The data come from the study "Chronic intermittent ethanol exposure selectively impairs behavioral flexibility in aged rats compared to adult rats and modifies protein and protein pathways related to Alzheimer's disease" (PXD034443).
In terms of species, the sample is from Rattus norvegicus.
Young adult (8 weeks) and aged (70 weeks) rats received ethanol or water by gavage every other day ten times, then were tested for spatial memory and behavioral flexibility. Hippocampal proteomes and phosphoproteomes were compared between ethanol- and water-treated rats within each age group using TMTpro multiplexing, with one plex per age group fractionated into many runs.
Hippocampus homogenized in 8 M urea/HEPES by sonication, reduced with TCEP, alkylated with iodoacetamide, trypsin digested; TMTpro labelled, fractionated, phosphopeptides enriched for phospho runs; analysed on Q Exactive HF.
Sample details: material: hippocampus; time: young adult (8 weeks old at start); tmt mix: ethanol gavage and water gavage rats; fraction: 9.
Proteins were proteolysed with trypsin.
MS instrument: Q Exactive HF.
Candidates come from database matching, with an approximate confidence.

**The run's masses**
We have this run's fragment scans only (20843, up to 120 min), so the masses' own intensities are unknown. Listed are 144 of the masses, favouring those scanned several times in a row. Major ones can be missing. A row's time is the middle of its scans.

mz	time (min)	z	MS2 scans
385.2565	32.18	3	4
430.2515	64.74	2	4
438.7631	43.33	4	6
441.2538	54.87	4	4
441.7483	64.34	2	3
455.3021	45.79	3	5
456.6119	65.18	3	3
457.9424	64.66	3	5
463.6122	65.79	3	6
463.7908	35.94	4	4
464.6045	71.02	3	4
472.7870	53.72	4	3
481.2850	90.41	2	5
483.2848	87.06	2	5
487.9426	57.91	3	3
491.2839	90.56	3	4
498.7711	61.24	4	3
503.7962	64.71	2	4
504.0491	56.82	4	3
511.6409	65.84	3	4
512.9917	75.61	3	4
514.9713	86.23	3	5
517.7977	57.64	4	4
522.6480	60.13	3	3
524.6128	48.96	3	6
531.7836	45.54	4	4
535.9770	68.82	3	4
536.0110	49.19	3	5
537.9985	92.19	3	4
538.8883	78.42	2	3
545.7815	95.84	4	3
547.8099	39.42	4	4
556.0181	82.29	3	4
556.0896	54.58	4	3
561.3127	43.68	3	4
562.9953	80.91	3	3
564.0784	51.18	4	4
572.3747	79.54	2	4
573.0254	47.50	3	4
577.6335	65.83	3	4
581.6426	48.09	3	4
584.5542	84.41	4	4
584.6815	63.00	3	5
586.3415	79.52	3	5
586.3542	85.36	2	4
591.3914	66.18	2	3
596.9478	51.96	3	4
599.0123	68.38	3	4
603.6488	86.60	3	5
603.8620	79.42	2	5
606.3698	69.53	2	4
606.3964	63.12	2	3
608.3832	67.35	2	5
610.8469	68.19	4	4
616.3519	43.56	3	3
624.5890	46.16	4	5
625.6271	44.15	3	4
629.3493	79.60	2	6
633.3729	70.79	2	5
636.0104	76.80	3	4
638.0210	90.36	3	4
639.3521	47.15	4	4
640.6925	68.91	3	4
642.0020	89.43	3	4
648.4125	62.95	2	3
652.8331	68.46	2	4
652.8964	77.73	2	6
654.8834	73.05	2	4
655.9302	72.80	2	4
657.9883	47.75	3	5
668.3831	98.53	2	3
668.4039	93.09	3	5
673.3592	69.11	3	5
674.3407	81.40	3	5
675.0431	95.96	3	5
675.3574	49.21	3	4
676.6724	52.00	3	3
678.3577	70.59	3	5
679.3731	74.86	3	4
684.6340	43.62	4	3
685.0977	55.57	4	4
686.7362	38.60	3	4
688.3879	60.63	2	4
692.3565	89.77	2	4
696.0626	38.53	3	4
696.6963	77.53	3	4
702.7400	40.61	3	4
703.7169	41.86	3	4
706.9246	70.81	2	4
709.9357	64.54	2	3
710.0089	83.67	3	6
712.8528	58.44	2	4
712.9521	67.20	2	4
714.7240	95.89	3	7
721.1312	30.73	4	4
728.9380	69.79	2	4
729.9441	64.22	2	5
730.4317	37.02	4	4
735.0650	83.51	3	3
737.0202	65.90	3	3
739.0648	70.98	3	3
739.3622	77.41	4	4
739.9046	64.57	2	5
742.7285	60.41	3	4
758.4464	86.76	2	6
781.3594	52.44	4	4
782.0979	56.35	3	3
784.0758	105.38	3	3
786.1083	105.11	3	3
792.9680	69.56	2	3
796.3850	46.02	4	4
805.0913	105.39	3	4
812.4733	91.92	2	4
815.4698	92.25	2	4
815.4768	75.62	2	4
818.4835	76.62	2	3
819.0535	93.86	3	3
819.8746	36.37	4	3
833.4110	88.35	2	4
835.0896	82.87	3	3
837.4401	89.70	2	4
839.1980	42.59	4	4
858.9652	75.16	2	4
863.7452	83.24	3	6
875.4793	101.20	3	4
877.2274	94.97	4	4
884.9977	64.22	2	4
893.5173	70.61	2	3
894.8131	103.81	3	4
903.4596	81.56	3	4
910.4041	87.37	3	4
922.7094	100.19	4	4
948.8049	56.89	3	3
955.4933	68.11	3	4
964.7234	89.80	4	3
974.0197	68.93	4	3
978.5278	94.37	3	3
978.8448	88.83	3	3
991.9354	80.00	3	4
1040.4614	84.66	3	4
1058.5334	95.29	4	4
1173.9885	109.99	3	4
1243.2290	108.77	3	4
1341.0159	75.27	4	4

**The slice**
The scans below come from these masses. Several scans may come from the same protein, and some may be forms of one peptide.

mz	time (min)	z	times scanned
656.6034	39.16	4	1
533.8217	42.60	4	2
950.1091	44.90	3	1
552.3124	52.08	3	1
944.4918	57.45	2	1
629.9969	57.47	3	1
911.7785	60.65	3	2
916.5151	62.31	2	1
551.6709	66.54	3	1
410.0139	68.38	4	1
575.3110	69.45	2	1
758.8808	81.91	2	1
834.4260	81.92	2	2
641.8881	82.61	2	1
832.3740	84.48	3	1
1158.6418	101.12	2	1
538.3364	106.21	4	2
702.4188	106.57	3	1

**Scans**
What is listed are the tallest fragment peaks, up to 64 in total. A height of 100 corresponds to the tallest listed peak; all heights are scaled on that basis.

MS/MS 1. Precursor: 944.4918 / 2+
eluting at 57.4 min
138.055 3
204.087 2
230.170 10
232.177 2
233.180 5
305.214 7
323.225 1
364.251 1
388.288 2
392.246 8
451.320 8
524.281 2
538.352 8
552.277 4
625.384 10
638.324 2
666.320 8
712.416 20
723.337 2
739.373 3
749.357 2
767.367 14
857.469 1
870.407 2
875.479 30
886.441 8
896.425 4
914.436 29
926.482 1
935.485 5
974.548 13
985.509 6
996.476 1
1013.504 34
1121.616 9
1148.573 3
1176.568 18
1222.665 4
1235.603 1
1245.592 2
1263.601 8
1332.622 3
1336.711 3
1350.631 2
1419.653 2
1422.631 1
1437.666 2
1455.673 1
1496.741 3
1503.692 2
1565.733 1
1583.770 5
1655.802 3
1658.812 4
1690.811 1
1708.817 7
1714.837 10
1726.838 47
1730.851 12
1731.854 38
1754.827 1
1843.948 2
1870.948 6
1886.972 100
Ions assigned: 451.32 [y1], 538.35 [y2], 625.38 [y3], 712.42 [y4], 875.48 [y5], 974.55 [y6], 1121.62 [y7], 1222.67 [y8], 1336.71 [y9], 1496.74 [y10], 392.25 [b1], 552.28 [b2], 666.32 [b3], 767.37 [b4], 914.44 [b5], 1013.50 [b6], 1176.57 [b7], 1263.60 [b8], 1350.63 [b9], 1437.67 [b10], 857.47 [y5-H2O], 749.36 [b4-H2O], 896.43 [b5-H2O], 996.48 [b6-NH3], 1245.59 [b8-H2O], 1332.62 [b9-H2O], 1419.65 [b10-H2O], 364.25 [a1], 524.28 [a2], 638.32 [a3], 739.37 [a4], 886.44 [a5], 985.51 [a6], 1148.57 [a7], 1235.60 [a8], 935.49 [p-H2O^2], 305.21 [tag ion]
Assignment: (tmtpro)-SC(cam)NTFVYSSSK(tmtpro)
Reliability: 0.99
Close rivals: none found
Protein: Serine/threonine-protein phosphatase 2A 55 kDa regulatory subunit B alpha isoform (Ppp2r2a, P36876)

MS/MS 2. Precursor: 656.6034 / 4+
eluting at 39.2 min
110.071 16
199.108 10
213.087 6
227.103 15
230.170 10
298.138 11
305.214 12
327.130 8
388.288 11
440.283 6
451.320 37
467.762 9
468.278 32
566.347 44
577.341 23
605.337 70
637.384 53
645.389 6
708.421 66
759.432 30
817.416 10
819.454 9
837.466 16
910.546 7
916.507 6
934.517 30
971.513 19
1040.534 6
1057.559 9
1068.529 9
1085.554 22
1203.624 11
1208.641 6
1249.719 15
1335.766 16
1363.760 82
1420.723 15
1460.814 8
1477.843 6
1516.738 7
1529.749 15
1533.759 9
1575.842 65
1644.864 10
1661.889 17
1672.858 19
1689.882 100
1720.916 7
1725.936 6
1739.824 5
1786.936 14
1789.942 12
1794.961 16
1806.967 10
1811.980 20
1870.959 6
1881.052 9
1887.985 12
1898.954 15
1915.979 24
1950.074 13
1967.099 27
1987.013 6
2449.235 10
Ions assigned: 451.32 [y1], 566.35 [y2], 637.38 [y3], 708.42 [y4], 837.47 [y5], 934.52 [y6], 467.76 [y6^2], 468.28 [b1], 605.34 [b2], 817.42 [b4], 1249.72 [b5], 1363.76 [b6], 1460.81 [b7], 1575.84 [b8], 1689.88 [b9], 1786.94 [b10], 1915.98 [b11], 1987.01 [b12], 819.45 [y5-H2O], 916.51 [y6-H2O], 1789.94 [y11-NH3], 1672.86 [b9-NH3], 1898.95 [b11-NH3], 440.28 [a1], 577.34 [a2], 1335.77 [a6], 1661.89 [a9], 1887.99 [a11], 199.11 [int. PE-CO], 213.09 [int. PD], 227.10 [int. PE], 298.14 [int. PEA], 327.13 [int. NPD], 645.39 [int. PDK(tmtpro)], 759.43 [int. PDK(tmtpro)N], 971.51 [int. PDK(tmtpro)NPD], 110.07 [Imm-H], 305.21 [tag ion]
Assignment: (tmtpro)-YHPDK(tmtpro)NPDNPEAADK(tmtpro)
Reliability: 0.99
Close rivals: none found
Protein: DnaJ homolog subfamily C member 5 (Dnajc5, P60905)

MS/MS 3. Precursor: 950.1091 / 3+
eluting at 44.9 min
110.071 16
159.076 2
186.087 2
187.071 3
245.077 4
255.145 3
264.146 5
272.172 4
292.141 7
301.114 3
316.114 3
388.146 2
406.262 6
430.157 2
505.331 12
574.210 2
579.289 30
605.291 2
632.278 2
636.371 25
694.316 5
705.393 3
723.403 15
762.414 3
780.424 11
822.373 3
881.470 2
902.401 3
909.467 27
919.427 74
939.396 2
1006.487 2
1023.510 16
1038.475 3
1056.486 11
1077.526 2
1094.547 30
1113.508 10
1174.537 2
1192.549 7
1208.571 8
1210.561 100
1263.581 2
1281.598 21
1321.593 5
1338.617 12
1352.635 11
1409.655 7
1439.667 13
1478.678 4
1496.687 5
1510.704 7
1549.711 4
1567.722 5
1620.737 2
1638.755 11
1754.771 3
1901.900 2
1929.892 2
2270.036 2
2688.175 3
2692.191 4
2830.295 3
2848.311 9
Ions assigned: 272.17 [y2], 579.29 [y5], 694.32 [y6], 822.37 [y7], 919.43 [y8], 1056.49 [y9], 1113.51 [y10], 1210.56 [y11], 1281.60 [y12], 1352.64 [y13], 1439.67 [y14], 1510.70 [y15], 1754.77 [y17], 406.26 [b1], 505.33 [b2], 636.37 [b3], 723.40 [b4], 780.42 [b5], 909.47 [b6], 1023.51 [b7], 1094.55 [b8], 1338.62 [b10], 1409.66 [b11], 1496.69 [b12], 1567.72 [b13], 1638.76 [b14], 1929.89 [b17], 2270.04 [b20], 255.15 [y2-NH3], 902.40 [y8-NH3], 1038.48 [y9-H2O], 1263.58 [y12-H2O], 705.39 [b4-H2O], 762.41 [b5-H2O], 1006.49 [b7-NH3], 1077.53 [b8-NH3], 1192.55 [b9-NH3], 1321.59 [b10-NH3], 1478.68 [b12-H2O], 1549.71 [b13-H2O], 1620.74 [b14-H2O], 881.47 [a6], 1901.90 [a17], 2848.31 [p], 159.08 [int. AS], 186.09 [int. NA], 187.07 [int. GE], 245.08 [int. DE], 292.14 [int. PGH], 301.11 [int. GEN], 316.11 [int. ADE], 388.15 [int. SGEN], 430.16 [int. ENAD], 632.28 [int. PGHPQD], 110.07 [Imm-H]
Assignment: (tmtpro)-TVMSGENADEASAAPGHPQDGSYPR
Reliability: 0.99
Close rivals: none found
Protein: Potassium voltage-gated channel subfamily A member 1 (Kcna1, P10499)

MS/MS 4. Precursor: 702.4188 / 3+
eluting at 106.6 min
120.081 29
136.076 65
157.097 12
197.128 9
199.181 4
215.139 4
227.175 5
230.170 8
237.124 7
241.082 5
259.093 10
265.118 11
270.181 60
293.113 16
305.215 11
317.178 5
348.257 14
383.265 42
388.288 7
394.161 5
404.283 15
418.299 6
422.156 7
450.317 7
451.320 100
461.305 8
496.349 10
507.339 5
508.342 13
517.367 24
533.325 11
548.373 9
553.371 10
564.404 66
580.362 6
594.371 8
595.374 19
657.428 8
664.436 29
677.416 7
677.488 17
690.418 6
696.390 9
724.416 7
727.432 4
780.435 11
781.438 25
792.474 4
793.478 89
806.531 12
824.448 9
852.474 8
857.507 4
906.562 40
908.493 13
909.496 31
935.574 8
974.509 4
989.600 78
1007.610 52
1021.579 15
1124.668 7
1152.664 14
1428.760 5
Ions assigned: 451.32 [y1], 564.40 [y2], 677.49 [y3], 806.53 [y4], 935.57 [y5], 404.28 [b1], 517.37 [b2], 664.44 [b3], 793.48 [b4], 906.56 [b5], 1007.61 [b6], 1428.76 [b9], 989.60 [b6-H2O], 1152.66 [b7-H2O], 197.13 [int. LT-H2O], 199.18 [int. LL-CO], 215.14 [int. LT], 227.18 [int. LL], 237.12 [int. TY-CO], 241.08 [int. EE-H2O], 259.09 [int. EE], 265.12 [int. TY], 293.11 [int. YE], 394.16 [int. TYE], 422.16 [int. YEE], 120.08 [Imm-F], 136.08 [Imm-Y], 305.22 [tag ion]
Assignment: (tmtpro)-VIFELTYEELLK(tmtpro)
Reliability: 0.99
Close rivals: none found
Protein: Inter-alpha-trypsin inhibitor heavy chain H3 (Itih3, Q63416)

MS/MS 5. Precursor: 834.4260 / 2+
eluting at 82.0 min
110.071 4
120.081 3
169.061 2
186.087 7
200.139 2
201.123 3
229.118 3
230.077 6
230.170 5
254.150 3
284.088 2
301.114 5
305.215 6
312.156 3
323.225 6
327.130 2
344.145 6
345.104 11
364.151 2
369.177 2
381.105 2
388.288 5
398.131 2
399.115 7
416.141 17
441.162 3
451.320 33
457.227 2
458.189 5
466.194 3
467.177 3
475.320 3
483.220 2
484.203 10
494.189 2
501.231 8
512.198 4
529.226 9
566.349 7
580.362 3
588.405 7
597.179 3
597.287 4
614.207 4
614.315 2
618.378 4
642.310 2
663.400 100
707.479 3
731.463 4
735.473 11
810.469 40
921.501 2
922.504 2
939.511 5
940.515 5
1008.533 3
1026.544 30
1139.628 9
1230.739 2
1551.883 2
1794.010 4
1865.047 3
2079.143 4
Ions assigned: 451.32 [y1], 566.35 [y2], 663.40 [y3], 810.47 [y4], 939.51 [y5], 1026.54 [y6], 1139.63 [y7], 186.09 [b2], 301.11 [b3], 416.14 [b4], 529.23 [b5], 642.31 [b6], 921.50 [y5-H2O], 1008.53 [y6-H2O], 169.06 [b2-NH3], 284.09 [b3-NH3], 398.13 [b4-H2O], 399.12 [b4-NH3], 512.20 [b5-NH3], 501.23 [a5], 614.32 [a6], 201.12 [int. LS], 229.12 [int. DL], 230.08 [int. ND], 344.15 [int. DDL], 345.10 [int. NDD], 364.15 [int. SEF], 457.23 [int. DDLL], 458.19 [int. NDDL], 120.08 [Imm-F], 305.22 [tag ion], 922.50 [y5-H2O isotope], 940.52 [y5 isotope]
Assignment: ANDDLLSEFPDK(tmtpro)
Reliability: 0.99
Close rivals: none found
Protein: Disks large homolog 4 (Dlg4, P31016)

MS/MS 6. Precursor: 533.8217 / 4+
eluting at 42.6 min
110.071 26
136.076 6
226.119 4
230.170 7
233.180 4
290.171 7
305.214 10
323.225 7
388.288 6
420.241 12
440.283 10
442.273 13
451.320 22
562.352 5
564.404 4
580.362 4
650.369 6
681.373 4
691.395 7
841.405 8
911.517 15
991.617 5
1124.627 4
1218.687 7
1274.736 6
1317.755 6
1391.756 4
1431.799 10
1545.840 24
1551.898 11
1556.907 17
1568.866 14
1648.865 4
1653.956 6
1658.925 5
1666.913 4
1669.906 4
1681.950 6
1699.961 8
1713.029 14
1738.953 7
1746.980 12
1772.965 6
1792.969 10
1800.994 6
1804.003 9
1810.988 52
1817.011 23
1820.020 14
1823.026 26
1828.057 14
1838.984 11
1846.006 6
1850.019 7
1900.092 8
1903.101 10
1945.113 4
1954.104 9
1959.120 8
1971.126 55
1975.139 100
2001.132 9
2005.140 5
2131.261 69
Ions assigned: 451.32 [y1], 564.40 [y2], 1124.63 [y7], 1713.03 [y9], 420.24 [b1], 1568.87 [b8], 1681.95 [b9], 991.62 [b3-NH3], 1274.74 [b6-NH3], 1653.96 [a9], 136.08 [Imm-Y], 305.21 [tag ion]
Assignment: (tmtpro)-DK(tmtpro)RPEGYNLK(tmtpro)
Reliability: 0.90
Close rivals: none found
Protein: Serine/threonine-protein phosphatase 2A 55 kDa regulatory subunit B alpha isoform (Ppp2r2a, P36876) (or a close relative)

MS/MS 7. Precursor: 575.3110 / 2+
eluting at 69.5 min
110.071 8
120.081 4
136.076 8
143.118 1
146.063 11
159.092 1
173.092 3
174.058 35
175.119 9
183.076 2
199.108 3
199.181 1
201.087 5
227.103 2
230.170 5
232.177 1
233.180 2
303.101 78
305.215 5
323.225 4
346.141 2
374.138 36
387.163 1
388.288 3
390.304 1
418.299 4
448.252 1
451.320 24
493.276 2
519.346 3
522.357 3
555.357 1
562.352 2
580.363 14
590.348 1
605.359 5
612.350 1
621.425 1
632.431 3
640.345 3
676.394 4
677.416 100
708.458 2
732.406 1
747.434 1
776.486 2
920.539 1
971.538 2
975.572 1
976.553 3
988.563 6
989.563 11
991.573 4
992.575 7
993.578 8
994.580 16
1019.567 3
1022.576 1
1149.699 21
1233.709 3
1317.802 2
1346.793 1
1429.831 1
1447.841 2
Ions assigned: 451.32 [y1], 580.36 [y2], 677.42 [y3], 776.49 [y4], 174.06 [b1], 303.10 [b2], 374.14 [b3], 562.35 [y2-H2O], 146.06 [a1], 346.14 [a3], 173.09 [int. EA-CO], 183.08 [int. EA-H2O], 199.11 [int. PE-CO], 201.09 [int. EA], 227.10 [int. PE], 305.22 [tag ion]
Assignment: (ac)-MEAVPEK(tmtpro)
Reliability: 0.99
Close rivals: none found
Protein: Large ribosomal subunit protein uL30 (Rpl7, P05426)

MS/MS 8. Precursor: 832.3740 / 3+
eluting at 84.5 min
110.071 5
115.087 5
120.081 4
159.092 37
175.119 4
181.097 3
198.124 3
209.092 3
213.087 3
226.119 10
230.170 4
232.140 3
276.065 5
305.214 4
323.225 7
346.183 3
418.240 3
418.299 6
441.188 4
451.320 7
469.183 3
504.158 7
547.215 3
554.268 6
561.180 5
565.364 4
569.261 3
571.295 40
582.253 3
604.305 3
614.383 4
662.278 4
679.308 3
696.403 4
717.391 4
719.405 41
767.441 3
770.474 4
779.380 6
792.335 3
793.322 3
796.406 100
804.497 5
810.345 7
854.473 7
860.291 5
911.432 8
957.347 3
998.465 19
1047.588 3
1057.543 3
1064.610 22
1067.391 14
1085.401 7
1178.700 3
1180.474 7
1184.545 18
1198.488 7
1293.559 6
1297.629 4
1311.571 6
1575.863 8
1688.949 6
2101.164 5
Ions assigned: 175.12 [y1], 232.14 [y2], 346.18 [y3], 571.30 [y5], 796.41 [y7], 911.43 [y8], 998.47 [y9], 1184.55 [y10], 1297.63 [y11], 226.12 [b2], 582.25 [b6], 679.31 [b7], 810.35 [b8], 1085.40 [b10], 1198.49 [b11], 1311.57 [b12], 554.27 [y5-NH3], 779.38 [y7-NH3], 209.09 [b2-NH3], 662.28 [b7-NH3], 792.34 [b8-H2O], 793.32 [b8-NH3], 1067.39 [b10-H2O], 1180.47 [b11-H2O], 1293.56 [b12-H2O], 198.12 [a2], 213.09 [int. PD], 276.07 [int. C(cam)D], 504.16 [int. PMC(cam)D], 159.09 [Imm-W]
Assignment: QPPDSGPMC(cam)DLLWSDPQPQNGR
Reliability: 0.99
Close rivals: none found
Protein: Serine/threonine-protein phosphatase 5 (Ppp5c, P53042)

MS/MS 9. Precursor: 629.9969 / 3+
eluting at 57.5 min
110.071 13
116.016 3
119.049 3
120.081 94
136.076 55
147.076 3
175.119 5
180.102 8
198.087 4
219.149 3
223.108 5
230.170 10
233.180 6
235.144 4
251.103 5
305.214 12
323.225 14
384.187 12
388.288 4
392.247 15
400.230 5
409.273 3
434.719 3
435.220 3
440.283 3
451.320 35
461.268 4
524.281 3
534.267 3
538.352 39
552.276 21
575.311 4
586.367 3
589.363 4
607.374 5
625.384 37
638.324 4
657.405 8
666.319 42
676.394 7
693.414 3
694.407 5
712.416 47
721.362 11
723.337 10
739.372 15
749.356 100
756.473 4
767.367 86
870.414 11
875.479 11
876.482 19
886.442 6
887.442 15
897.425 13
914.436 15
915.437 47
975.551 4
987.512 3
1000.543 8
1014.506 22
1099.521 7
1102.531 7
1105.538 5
The same neutral mass as scan 1, at another charge and at about the same time. Shared peaks include scan 1's b3, b4, b5, y1, y2, y3, y4 and y5.
Ions assigned: 451.32 [y1], 538.35 [y2], 625.38 [y3], 712.42 [y4], 875.48 [y5], 392.25 [b1], 552.28 [b2], 666.32 [b3], 767.37 [b4], 914.44 [b5], 607.37 [y3-H2O], 694.41 [y4-H2O], 534.27 [b2-H2O], 749.36 [b4-H2O], 524.28 [a2], 638.32 [a3], 739.37 [a4], 886.44 [a5], 223.11 [int. YS-CO], 251.10 [int. YS], 120.08 [Imm-F], 136.08 [Imm-Y], 305.21 [tag ion]
Assignment: (tmtpro)-SC(cam)NTFVYSSSK(tmtpro)
Reliability: 0.99
Close rivals: none found
Protein: Serine/threonine-protein phosphatase 2A 55 kDa regulatory subunit B alpha isoform (Ppp2r2a, P36876)

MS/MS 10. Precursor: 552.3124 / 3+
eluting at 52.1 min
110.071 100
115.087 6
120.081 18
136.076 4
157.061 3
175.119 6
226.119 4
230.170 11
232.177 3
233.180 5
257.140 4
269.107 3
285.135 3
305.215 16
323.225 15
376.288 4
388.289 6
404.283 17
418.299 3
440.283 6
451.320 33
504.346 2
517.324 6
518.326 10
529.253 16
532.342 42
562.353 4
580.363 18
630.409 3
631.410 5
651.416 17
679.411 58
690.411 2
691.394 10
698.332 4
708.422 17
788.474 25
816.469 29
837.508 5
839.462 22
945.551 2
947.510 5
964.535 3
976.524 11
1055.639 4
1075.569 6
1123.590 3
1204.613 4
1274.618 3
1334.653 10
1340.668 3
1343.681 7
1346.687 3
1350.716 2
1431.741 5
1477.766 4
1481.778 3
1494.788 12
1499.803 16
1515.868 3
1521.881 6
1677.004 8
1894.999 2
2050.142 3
Ions assigned: 451.32 [y1], 580.36 [y2], 708.42 [y3], 839.46 [y4], 976.52 [y5], 1123.59 [y6], 404.28 [b1], 532.34 [b2], 679.41 [b3], 816.47 [b4], 947.51 [b5], 1075.57 [b6], 1204.61 [b7], 562.35 [y2-H2O], 690.41 [y3-H2O], 691.39 [y3-NH3], 376.29 [a1], 504.35 [a2], 651.42 [a3], 788.47 [a4], 257.14 [int. FH-CO], 269.11 [int. HM], 285.14 [int. FH], 110.07 [Imm-H], 120.08 [Imm-F], 305.22 [tag ion]
Assignment: (tmtpro)-VQFHMQEK(tmtpro)
Reliability: 0.99
Close rivals: none found
Protein: C2 calcium-dependent domain containing 2 (C2cd2, A6IQH6)

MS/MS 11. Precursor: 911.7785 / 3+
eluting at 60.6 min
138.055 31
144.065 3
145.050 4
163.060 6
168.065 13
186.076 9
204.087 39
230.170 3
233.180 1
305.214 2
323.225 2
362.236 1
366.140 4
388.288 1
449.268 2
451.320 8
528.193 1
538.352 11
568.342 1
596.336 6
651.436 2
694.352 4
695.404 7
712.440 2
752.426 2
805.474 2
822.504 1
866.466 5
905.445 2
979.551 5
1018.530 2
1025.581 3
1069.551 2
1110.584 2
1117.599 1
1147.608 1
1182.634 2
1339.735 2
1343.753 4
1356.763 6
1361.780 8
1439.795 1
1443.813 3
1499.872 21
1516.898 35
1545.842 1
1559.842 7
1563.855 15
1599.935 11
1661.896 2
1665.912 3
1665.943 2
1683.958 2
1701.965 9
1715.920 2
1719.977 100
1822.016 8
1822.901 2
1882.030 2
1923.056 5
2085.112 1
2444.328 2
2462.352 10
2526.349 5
Ions assigned: 451.32 [y1], 538.35 [y2], 651.44 [y3], 822.50 [y5], 362.24 [b1], 449.27 [b2], 596.34 [b3], 695.40 [b4], 752.43 [b5], 866.47 [b6], 979.55 [b7], 805.47 [y5-NH3], 568.34 [a3], 138.06 [HexNAc fragment oxonium], 144.07 [HexNAc fragment oxonium], 168.07 [HexNAc-2H2O oxonium], 186.08 [HexNAc-H2O oxonium], 204.09 [HexNAc oxonium], 366.14 [HexHexNAc oxonium], 528.19 [Hex2HexNAc oxonium], 1516.90 [Y0], 1719.98 [Y1], 1923.06 [Y2], 2085.11 [Y3], 305.21 [tag ion]
Assignment: (tmtpro)-GSFVGN(HexNAc2Hex5)ISK(tmtpro)
Reliability: 0.90
Close rivals: none found
Protein: Protocadherin gamma a5 (Pcdhga5, A0A9K3Y883)

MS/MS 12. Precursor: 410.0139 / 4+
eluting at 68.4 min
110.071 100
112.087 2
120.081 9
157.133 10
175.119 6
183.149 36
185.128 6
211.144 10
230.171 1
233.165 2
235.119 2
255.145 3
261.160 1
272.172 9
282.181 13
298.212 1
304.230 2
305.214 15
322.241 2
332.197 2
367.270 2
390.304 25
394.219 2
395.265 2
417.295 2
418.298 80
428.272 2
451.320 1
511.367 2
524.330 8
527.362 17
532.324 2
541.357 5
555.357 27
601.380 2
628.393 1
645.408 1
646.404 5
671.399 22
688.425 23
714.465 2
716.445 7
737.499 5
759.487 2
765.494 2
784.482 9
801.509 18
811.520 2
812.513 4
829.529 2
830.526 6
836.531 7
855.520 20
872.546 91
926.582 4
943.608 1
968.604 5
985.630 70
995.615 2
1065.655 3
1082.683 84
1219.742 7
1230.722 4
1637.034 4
Ions assigned: 175.12 [y1], 272.17 [y2], 428.27 [y3], 541.36 [y4], 688.43 [y5], 801.51 [y6], 872.55 [y7], 985.63 [y8], 1082.68 [y9], 1219.74 [y10], 418.30 [b1], 555.36 [b2], 765.49 [b4], 836.53 [b5], 255.15 [y2-NH3], 524.33 [y4-NH3], 671.40 [y5-NH3], 784.48 [y6-NH3], 855.52 [y7-NH3], 968.60 [y8-NH3], 1065.66 [y9-NH3], 390.30 [a1], 527.36 [a2], 737.50 [a4], 1637.03 [p], 157.13 [int. IA-CO], 183.15 [int. PI-CO], 185.13 [int. IA], 211.14 [int. PI], 233.17 [int. IF-CO], 235.12 [int. HP], 261.16 [int. IF], 282.18 [int. PIA], 298.21 [int. IAI], 332.20 [int. AIF], 395.27 [int. PIAI], 110.07 [Imm-H], 112.09 [Imm-R-NH3], 120.08 [Imm-F], 305.21 [tag ion]
Assignment: (tmtpro)-LHPIAIFIRPR
Reliability: 0.99
Close rivals: none found
Protein: Disks large homolog 4 (Dlg4, P31016)

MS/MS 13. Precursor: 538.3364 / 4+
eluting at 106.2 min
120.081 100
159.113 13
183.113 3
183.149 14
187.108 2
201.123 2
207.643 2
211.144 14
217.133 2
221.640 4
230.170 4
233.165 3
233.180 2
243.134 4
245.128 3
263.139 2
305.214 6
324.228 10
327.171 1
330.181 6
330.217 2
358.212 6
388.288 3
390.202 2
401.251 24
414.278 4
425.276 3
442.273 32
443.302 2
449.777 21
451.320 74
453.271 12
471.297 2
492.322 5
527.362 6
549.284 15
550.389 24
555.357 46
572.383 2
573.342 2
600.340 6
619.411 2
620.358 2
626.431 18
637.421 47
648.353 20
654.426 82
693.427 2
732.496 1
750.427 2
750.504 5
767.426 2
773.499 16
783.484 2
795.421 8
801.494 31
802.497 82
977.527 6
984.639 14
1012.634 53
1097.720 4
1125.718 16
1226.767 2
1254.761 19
Ions assigned: 451.32 [y1], 550.39 [y2], 637.42 [y3], 750.50 [y4], 442.27 [b1], 221.64 [b1^2], 555.36 [b2], 654.43 [b3], 801.49 [b4], 401.25 [b4^2], 449.78 [b5^2], 619.41 [y3-H2O], 732.50 [y4-H2O], 783.48 [b4-H2O], 414.28 [a1], 527.36 [a2], 626.43 [a3], 773.50 [a4], 159.11 [int. SV-CO], 183.11 [int. LS-H2O], 183.15 [int. PL-CO], 187.11 [int. SV], 201.12 [int. LS], 211.14 [int. PL], 217.13 [int. FP-CO], 243.13 [int. LE], 245.13 [int. FP], 324.23 [int. PLL], 358.21 [int. FPL], 390.20 [int. LEF], 453.27 [int. PLLE], 471.30 [int. FPLL], 600.34 [int. PLLEF], 120.08 [Imm-F], 305.21 [tag ion]
Assignment: (tmtpro)-HLVFPLLEFLSVK(tmtpro)
Reliability: 0.99
Close rivals: none found
Protein: Eukaryotic translation initiation factor 3 subunit E (Eif3e, Q641X8)

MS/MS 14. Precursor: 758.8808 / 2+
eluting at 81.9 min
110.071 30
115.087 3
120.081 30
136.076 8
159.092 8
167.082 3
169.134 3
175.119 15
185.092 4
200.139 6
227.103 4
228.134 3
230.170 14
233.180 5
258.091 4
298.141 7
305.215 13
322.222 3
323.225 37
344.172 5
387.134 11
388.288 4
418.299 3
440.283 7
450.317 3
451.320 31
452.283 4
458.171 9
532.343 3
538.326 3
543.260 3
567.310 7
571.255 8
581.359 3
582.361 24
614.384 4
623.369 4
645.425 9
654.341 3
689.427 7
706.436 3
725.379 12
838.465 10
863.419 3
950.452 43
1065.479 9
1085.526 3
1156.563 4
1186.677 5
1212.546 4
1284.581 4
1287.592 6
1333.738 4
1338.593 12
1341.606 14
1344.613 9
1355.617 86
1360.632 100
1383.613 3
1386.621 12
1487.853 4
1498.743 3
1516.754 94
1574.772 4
Ions assigned: 175.12 [y1], 863.42 [y7], 950.45 [y8], 1065.48 [y9], 452.28 [b1], 567.31 [b2], 654.34 [b3], 725.38 [b4], 838.47 [b5], 1085.53 [b7], 1156.56 [b8], 344.17 [y2-NH3], 1516.75 [p], 120.08 [Imm-F], 159.09 [Imm-W], 305.22 [tag ion]
Assignment: (tmtpro)-FDSALC(cam)SAWR
Reliability: 0.99
Close rivals: none found
Protein: GDP-D-glucose phosphorylase 1 (Gdpgp1, A0A8I5Y6P3)

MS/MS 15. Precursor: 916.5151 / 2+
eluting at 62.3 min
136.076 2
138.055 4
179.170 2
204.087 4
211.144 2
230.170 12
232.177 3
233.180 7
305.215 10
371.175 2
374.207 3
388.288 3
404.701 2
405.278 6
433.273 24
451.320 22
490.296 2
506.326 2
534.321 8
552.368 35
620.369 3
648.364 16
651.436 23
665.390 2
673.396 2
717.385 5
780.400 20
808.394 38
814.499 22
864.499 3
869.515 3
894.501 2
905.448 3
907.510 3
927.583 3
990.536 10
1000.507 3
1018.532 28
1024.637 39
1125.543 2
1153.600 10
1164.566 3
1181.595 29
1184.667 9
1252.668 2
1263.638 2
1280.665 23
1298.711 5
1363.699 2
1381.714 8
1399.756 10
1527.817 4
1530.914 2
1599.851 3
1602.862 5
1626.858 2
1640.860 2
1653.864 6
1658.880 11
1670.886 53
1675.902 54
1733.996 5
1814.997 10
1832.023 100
Ions assigned: 451.32 [y1], 552.37 [y2], 651.44 [y3], 814.50 [y4], 927.58 [y5], 1024.64 [y6], 1184.67 [y7], 1298.71 [y8], 1399.76 [y9], 433.27 [b1], 534.32 [b2], 648.36 [b3], 808.39 [b4], 905.45 [b5], 1018.53 [b6], 1181.60 [b7], 1280.67 [b8], 1381.71 [b9], 1164.57 [b7-NH3], 1263.64 [b8-NH3], 1363.70 [b9-H2O], 405.28 [a1], 506.33 [a2], 620.37 [a3], 780.40 [a4], 990.54 [a6], 1153.60 [a7], 1252.67 [a8], 907.51 [p-H2O^2], 1832.02 [p], 211.14 [int. PL], 371.18 [int. C(cam)PL], 374.21 [int. PLY], 136.08 [Imm-Y], 305.22 [tag ion]
Assignment: (tmtpro)-QTNC(cam)PLYVTK(tmtpro)
Reliability: 0.99
Close rivals: none found
Protein: Dihydropyrimidinase-related protein 2 (Dpysl2, P47942) (or a close relative)

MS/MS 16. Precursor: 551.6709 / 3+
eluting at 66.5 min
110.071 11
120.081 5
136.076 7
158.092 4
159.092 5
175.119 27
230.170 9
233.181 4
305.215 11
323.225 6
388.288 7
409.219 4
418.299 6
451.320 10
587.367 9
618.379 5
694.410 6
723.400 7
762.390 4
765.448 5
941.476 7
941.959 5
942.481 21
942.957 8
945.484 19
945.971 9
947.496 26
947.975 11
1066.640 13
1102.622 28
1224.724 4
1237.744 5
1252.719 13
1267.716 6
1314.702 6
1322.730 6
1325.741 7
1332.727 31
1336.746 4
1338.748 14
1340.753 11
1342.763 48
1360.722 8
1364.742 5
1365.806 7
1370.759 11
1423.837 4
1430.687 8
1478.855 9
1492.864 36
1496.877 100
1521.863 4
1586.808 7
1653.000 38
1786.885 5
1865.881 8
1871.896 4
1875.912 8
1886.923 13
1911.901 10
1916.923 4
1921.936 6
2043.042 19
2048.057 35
Ions assigned: 175.12 [y1], 587.37 [y4], 1066.64 [b4], 1252.72 [b5], 1365.81 [b6], 158.09 [y1-NH3], 1224.72 [a5], 1653.00 [p], 159.09 [Imm-W], 305.22 [tag ion]
Assignment: (tmtpro)-EK(tmtpro)AEWLLR
Reliability: 0.90
Close rivals: none found
Protein: Isoform 2 of Serine/threonine-protein kinase TAO2 (Taok2, Q9JLS3-2) (or a close relative)

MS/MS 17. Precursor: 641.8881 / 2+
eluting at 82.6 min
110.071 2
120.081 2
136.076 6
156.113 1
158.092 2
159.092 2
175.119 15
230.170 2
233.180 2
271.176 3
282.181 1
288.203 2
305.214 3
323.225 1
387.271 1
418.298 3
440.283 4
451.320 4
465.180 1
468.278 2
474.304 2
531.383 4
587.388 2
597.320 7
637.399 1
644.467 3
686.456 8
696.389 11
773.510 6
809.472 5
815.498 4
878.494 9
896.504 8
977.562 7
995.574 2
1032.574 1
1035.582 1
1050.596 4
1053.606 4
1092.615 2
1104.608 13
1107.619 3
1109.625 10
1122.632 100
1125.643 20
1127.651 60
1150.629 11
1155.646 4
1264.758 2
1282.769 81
Ions assigned: 175.12 [y1], 288.20 [y2], 387.27 [y3], 474.30 [y4], 587.39 [y5], 686.46 [y6], 815.50 [y7], 468.28 [b1], 597.32 [b2], 696.39 [b3], 809.47 [b4], 896.50 [b5], 995.57 [b6], 158.09 [y1-NH3], 271.18 [y2-NH3], 878.49 [b5-H2O], 977.56 [b6-H2O], 440.28 [a1], 1282.77 [p], 136.08 [Imm-Y], 305.21 [tag ion]
Assignment: (tmtpro)-YEVLSVIR
Reliability: 0.99
Close rivals: none found
Protein: Dihydropyrimidinase-related protein 2 (Dpysl2, P47942)

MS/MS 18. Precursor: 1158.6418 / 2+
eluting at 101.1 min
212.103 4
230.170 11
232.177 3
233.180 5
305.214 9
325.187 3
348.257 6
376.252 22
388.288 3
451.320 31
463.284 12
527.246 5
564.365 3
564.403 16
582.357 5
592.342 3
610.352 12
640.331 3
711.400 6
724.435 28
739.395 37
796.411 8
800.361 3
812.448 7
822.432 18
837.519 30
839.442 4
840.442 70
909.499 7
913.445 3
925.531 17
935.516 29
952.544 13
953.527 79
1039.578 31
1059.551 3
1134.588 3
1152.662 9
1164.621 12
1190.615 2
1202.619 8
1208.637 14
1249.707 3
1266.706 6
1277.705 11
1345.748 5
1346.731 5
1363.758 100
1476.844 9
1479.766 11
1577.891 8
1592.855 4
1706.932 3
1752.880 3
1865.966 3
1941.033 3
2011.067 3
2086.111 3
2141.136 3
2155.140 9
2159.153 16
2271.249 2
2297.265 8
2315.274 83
Ions assigned: 451.32 [y1], 564.40 [y2], 724.44 [y3], 837.52 [y4], 952.54 [y5], 1039.58 [y6], 1152.66 [y7], 1266.71 [y8], 1363.76 [y9], 1476.84 [y10], 1577.89 [y11], 1706.93 [y12], 1941.03 [y14], 376.25 [b1], 463.28 [b2], 610.35 [b3], 739.40 [b4], 840.44 [b5], 953.53 [b6], 1164.62 [b8], 1277.71 [b9], 1479.77 [b11], 1592.86 [b12], 1752.88 [b13], 1865.97 [b14], 1345.75 [y9-H2O], 592.34 [b3-H2O], 822.43 [b5-H2O], 935.52 [b6-H2O], 1346.73 [b10-H2O], 348.26 [a1], 582.36 [a3], 711.40 [a4], 812.45 [a5], 925.53 [a6], 1249.71 [a9], 212.10 [int. PN], 325.19 [int. LPN], 527.25 [int. PNISD], 640.33 [int. PNISDL], 305.21 [tag ion]
Assignment: (tmtpro)-ASFETLPNISDLC(cam)LK(tmtpro)
Reliability: 0.99
Close rivals: none found
Protein: Mitochondrial fission regulator 1-like (Mtfr1l, Q5XII9)

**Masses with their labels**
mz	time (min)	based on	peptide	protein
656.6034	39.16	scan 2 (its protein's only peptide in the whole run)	(tmtpro)-YHPDK(tmtpro)NPDNPEAADK(tmtpro)	Dnajc5 (rests on one peptide)
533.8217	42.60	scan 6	(tmtpro)-DK(tmtpro)RPEGYNLK(tmtpro)	Ppp2r2a (or a close relative)
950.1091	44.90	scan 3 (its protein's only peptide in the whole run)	(tmtpro)-TVMSGENADEASAAPGHPQDGSYPR	Kcna1 (rests on one peptide)
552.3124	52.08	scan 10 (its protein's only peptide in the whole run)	(tmtpro)-VQFHMQEK(tmtpro)	C2cd2 (rests on one peptide)
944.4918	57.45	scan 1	(tmtpro)-SC(cam)NTFVYSSSK(tmtpro)	Ppp2r2a
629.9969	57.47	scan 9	(tmtpro)-SC(cam)NTFVYSSSK(tmtpro)	Ppp2r2a
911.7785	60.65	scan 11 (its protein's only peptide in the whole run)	(tmtpro)-GSFVGN(HexNAc2Hex5)ISK(tmtpro)	Pcdhga5 (rests on one peptide)
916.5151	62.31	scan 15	(tmtpro)-QTNC(cam)PLYVTK(tmtpro)	Dpysl2 (or a close relative)
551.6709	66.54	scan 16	(tmtpro)-EK(tmtpro)AEWLLR	Taok2 (or a close relative)
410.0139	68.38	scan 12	(tmtpro)-LHPIAIFIRPR	Dlg4
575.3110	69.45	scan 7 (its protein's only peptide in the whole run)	(ac)-MEAVPEK(tmtpro)	Rpl7 (rests on one peptide)
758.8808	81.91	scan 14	(tmtpro)-FDSALC(cam)SAWR	Gdpgp1
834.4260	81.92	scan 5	ANDDLLSEFPDK(tmtpro)	Dlg4
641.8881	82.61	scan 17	(tmtpro)-YEVLSVIR	Dpysl2
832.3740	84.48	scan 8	QPPDSGPMC(cam)DLLWSDPQPQNGR	Ppp5c
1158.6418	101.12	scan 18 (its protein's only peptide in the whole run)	(tmtpro)-ASFETLPNISDLC(cam)LK(tmtpro)	Mtfr1l (rests on one peptide)
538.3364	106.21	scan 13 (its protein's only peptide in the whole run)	(tmtpro)-HLVFPLLEFLSVK(tmtpro)	Eif3e (rests on one peptide)
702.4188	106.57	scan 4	(tmtpro)-VIFELTYEELLK(tmtpro)	Itih3

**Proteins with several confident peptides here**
- Scans 1, 6 and 9: 2 peptides of Serine/threonine-protein phosphatase 2A 55 kDa regulatory subunit B alpha isoform (Ppp2r2a, P36876). These scans cover residues 128-137 and 238-248 of its 447 residues. 1 of the peptides could also come from a close relative.
- Scans 5 and 12: 2 peptides of Disks large homolog 4 (Dlg4, P31016). These scans cover residues 547-558 and 643-653 of its 724 residues.
- Scans 15 and 17: 2 peptides of Dihydropyrimidinase-related protein 2 (Dpysl2, P47942). These scans cover residues 182-189 and 245-254 of its 572 residues. 1 of the peptides could also come from a close relative.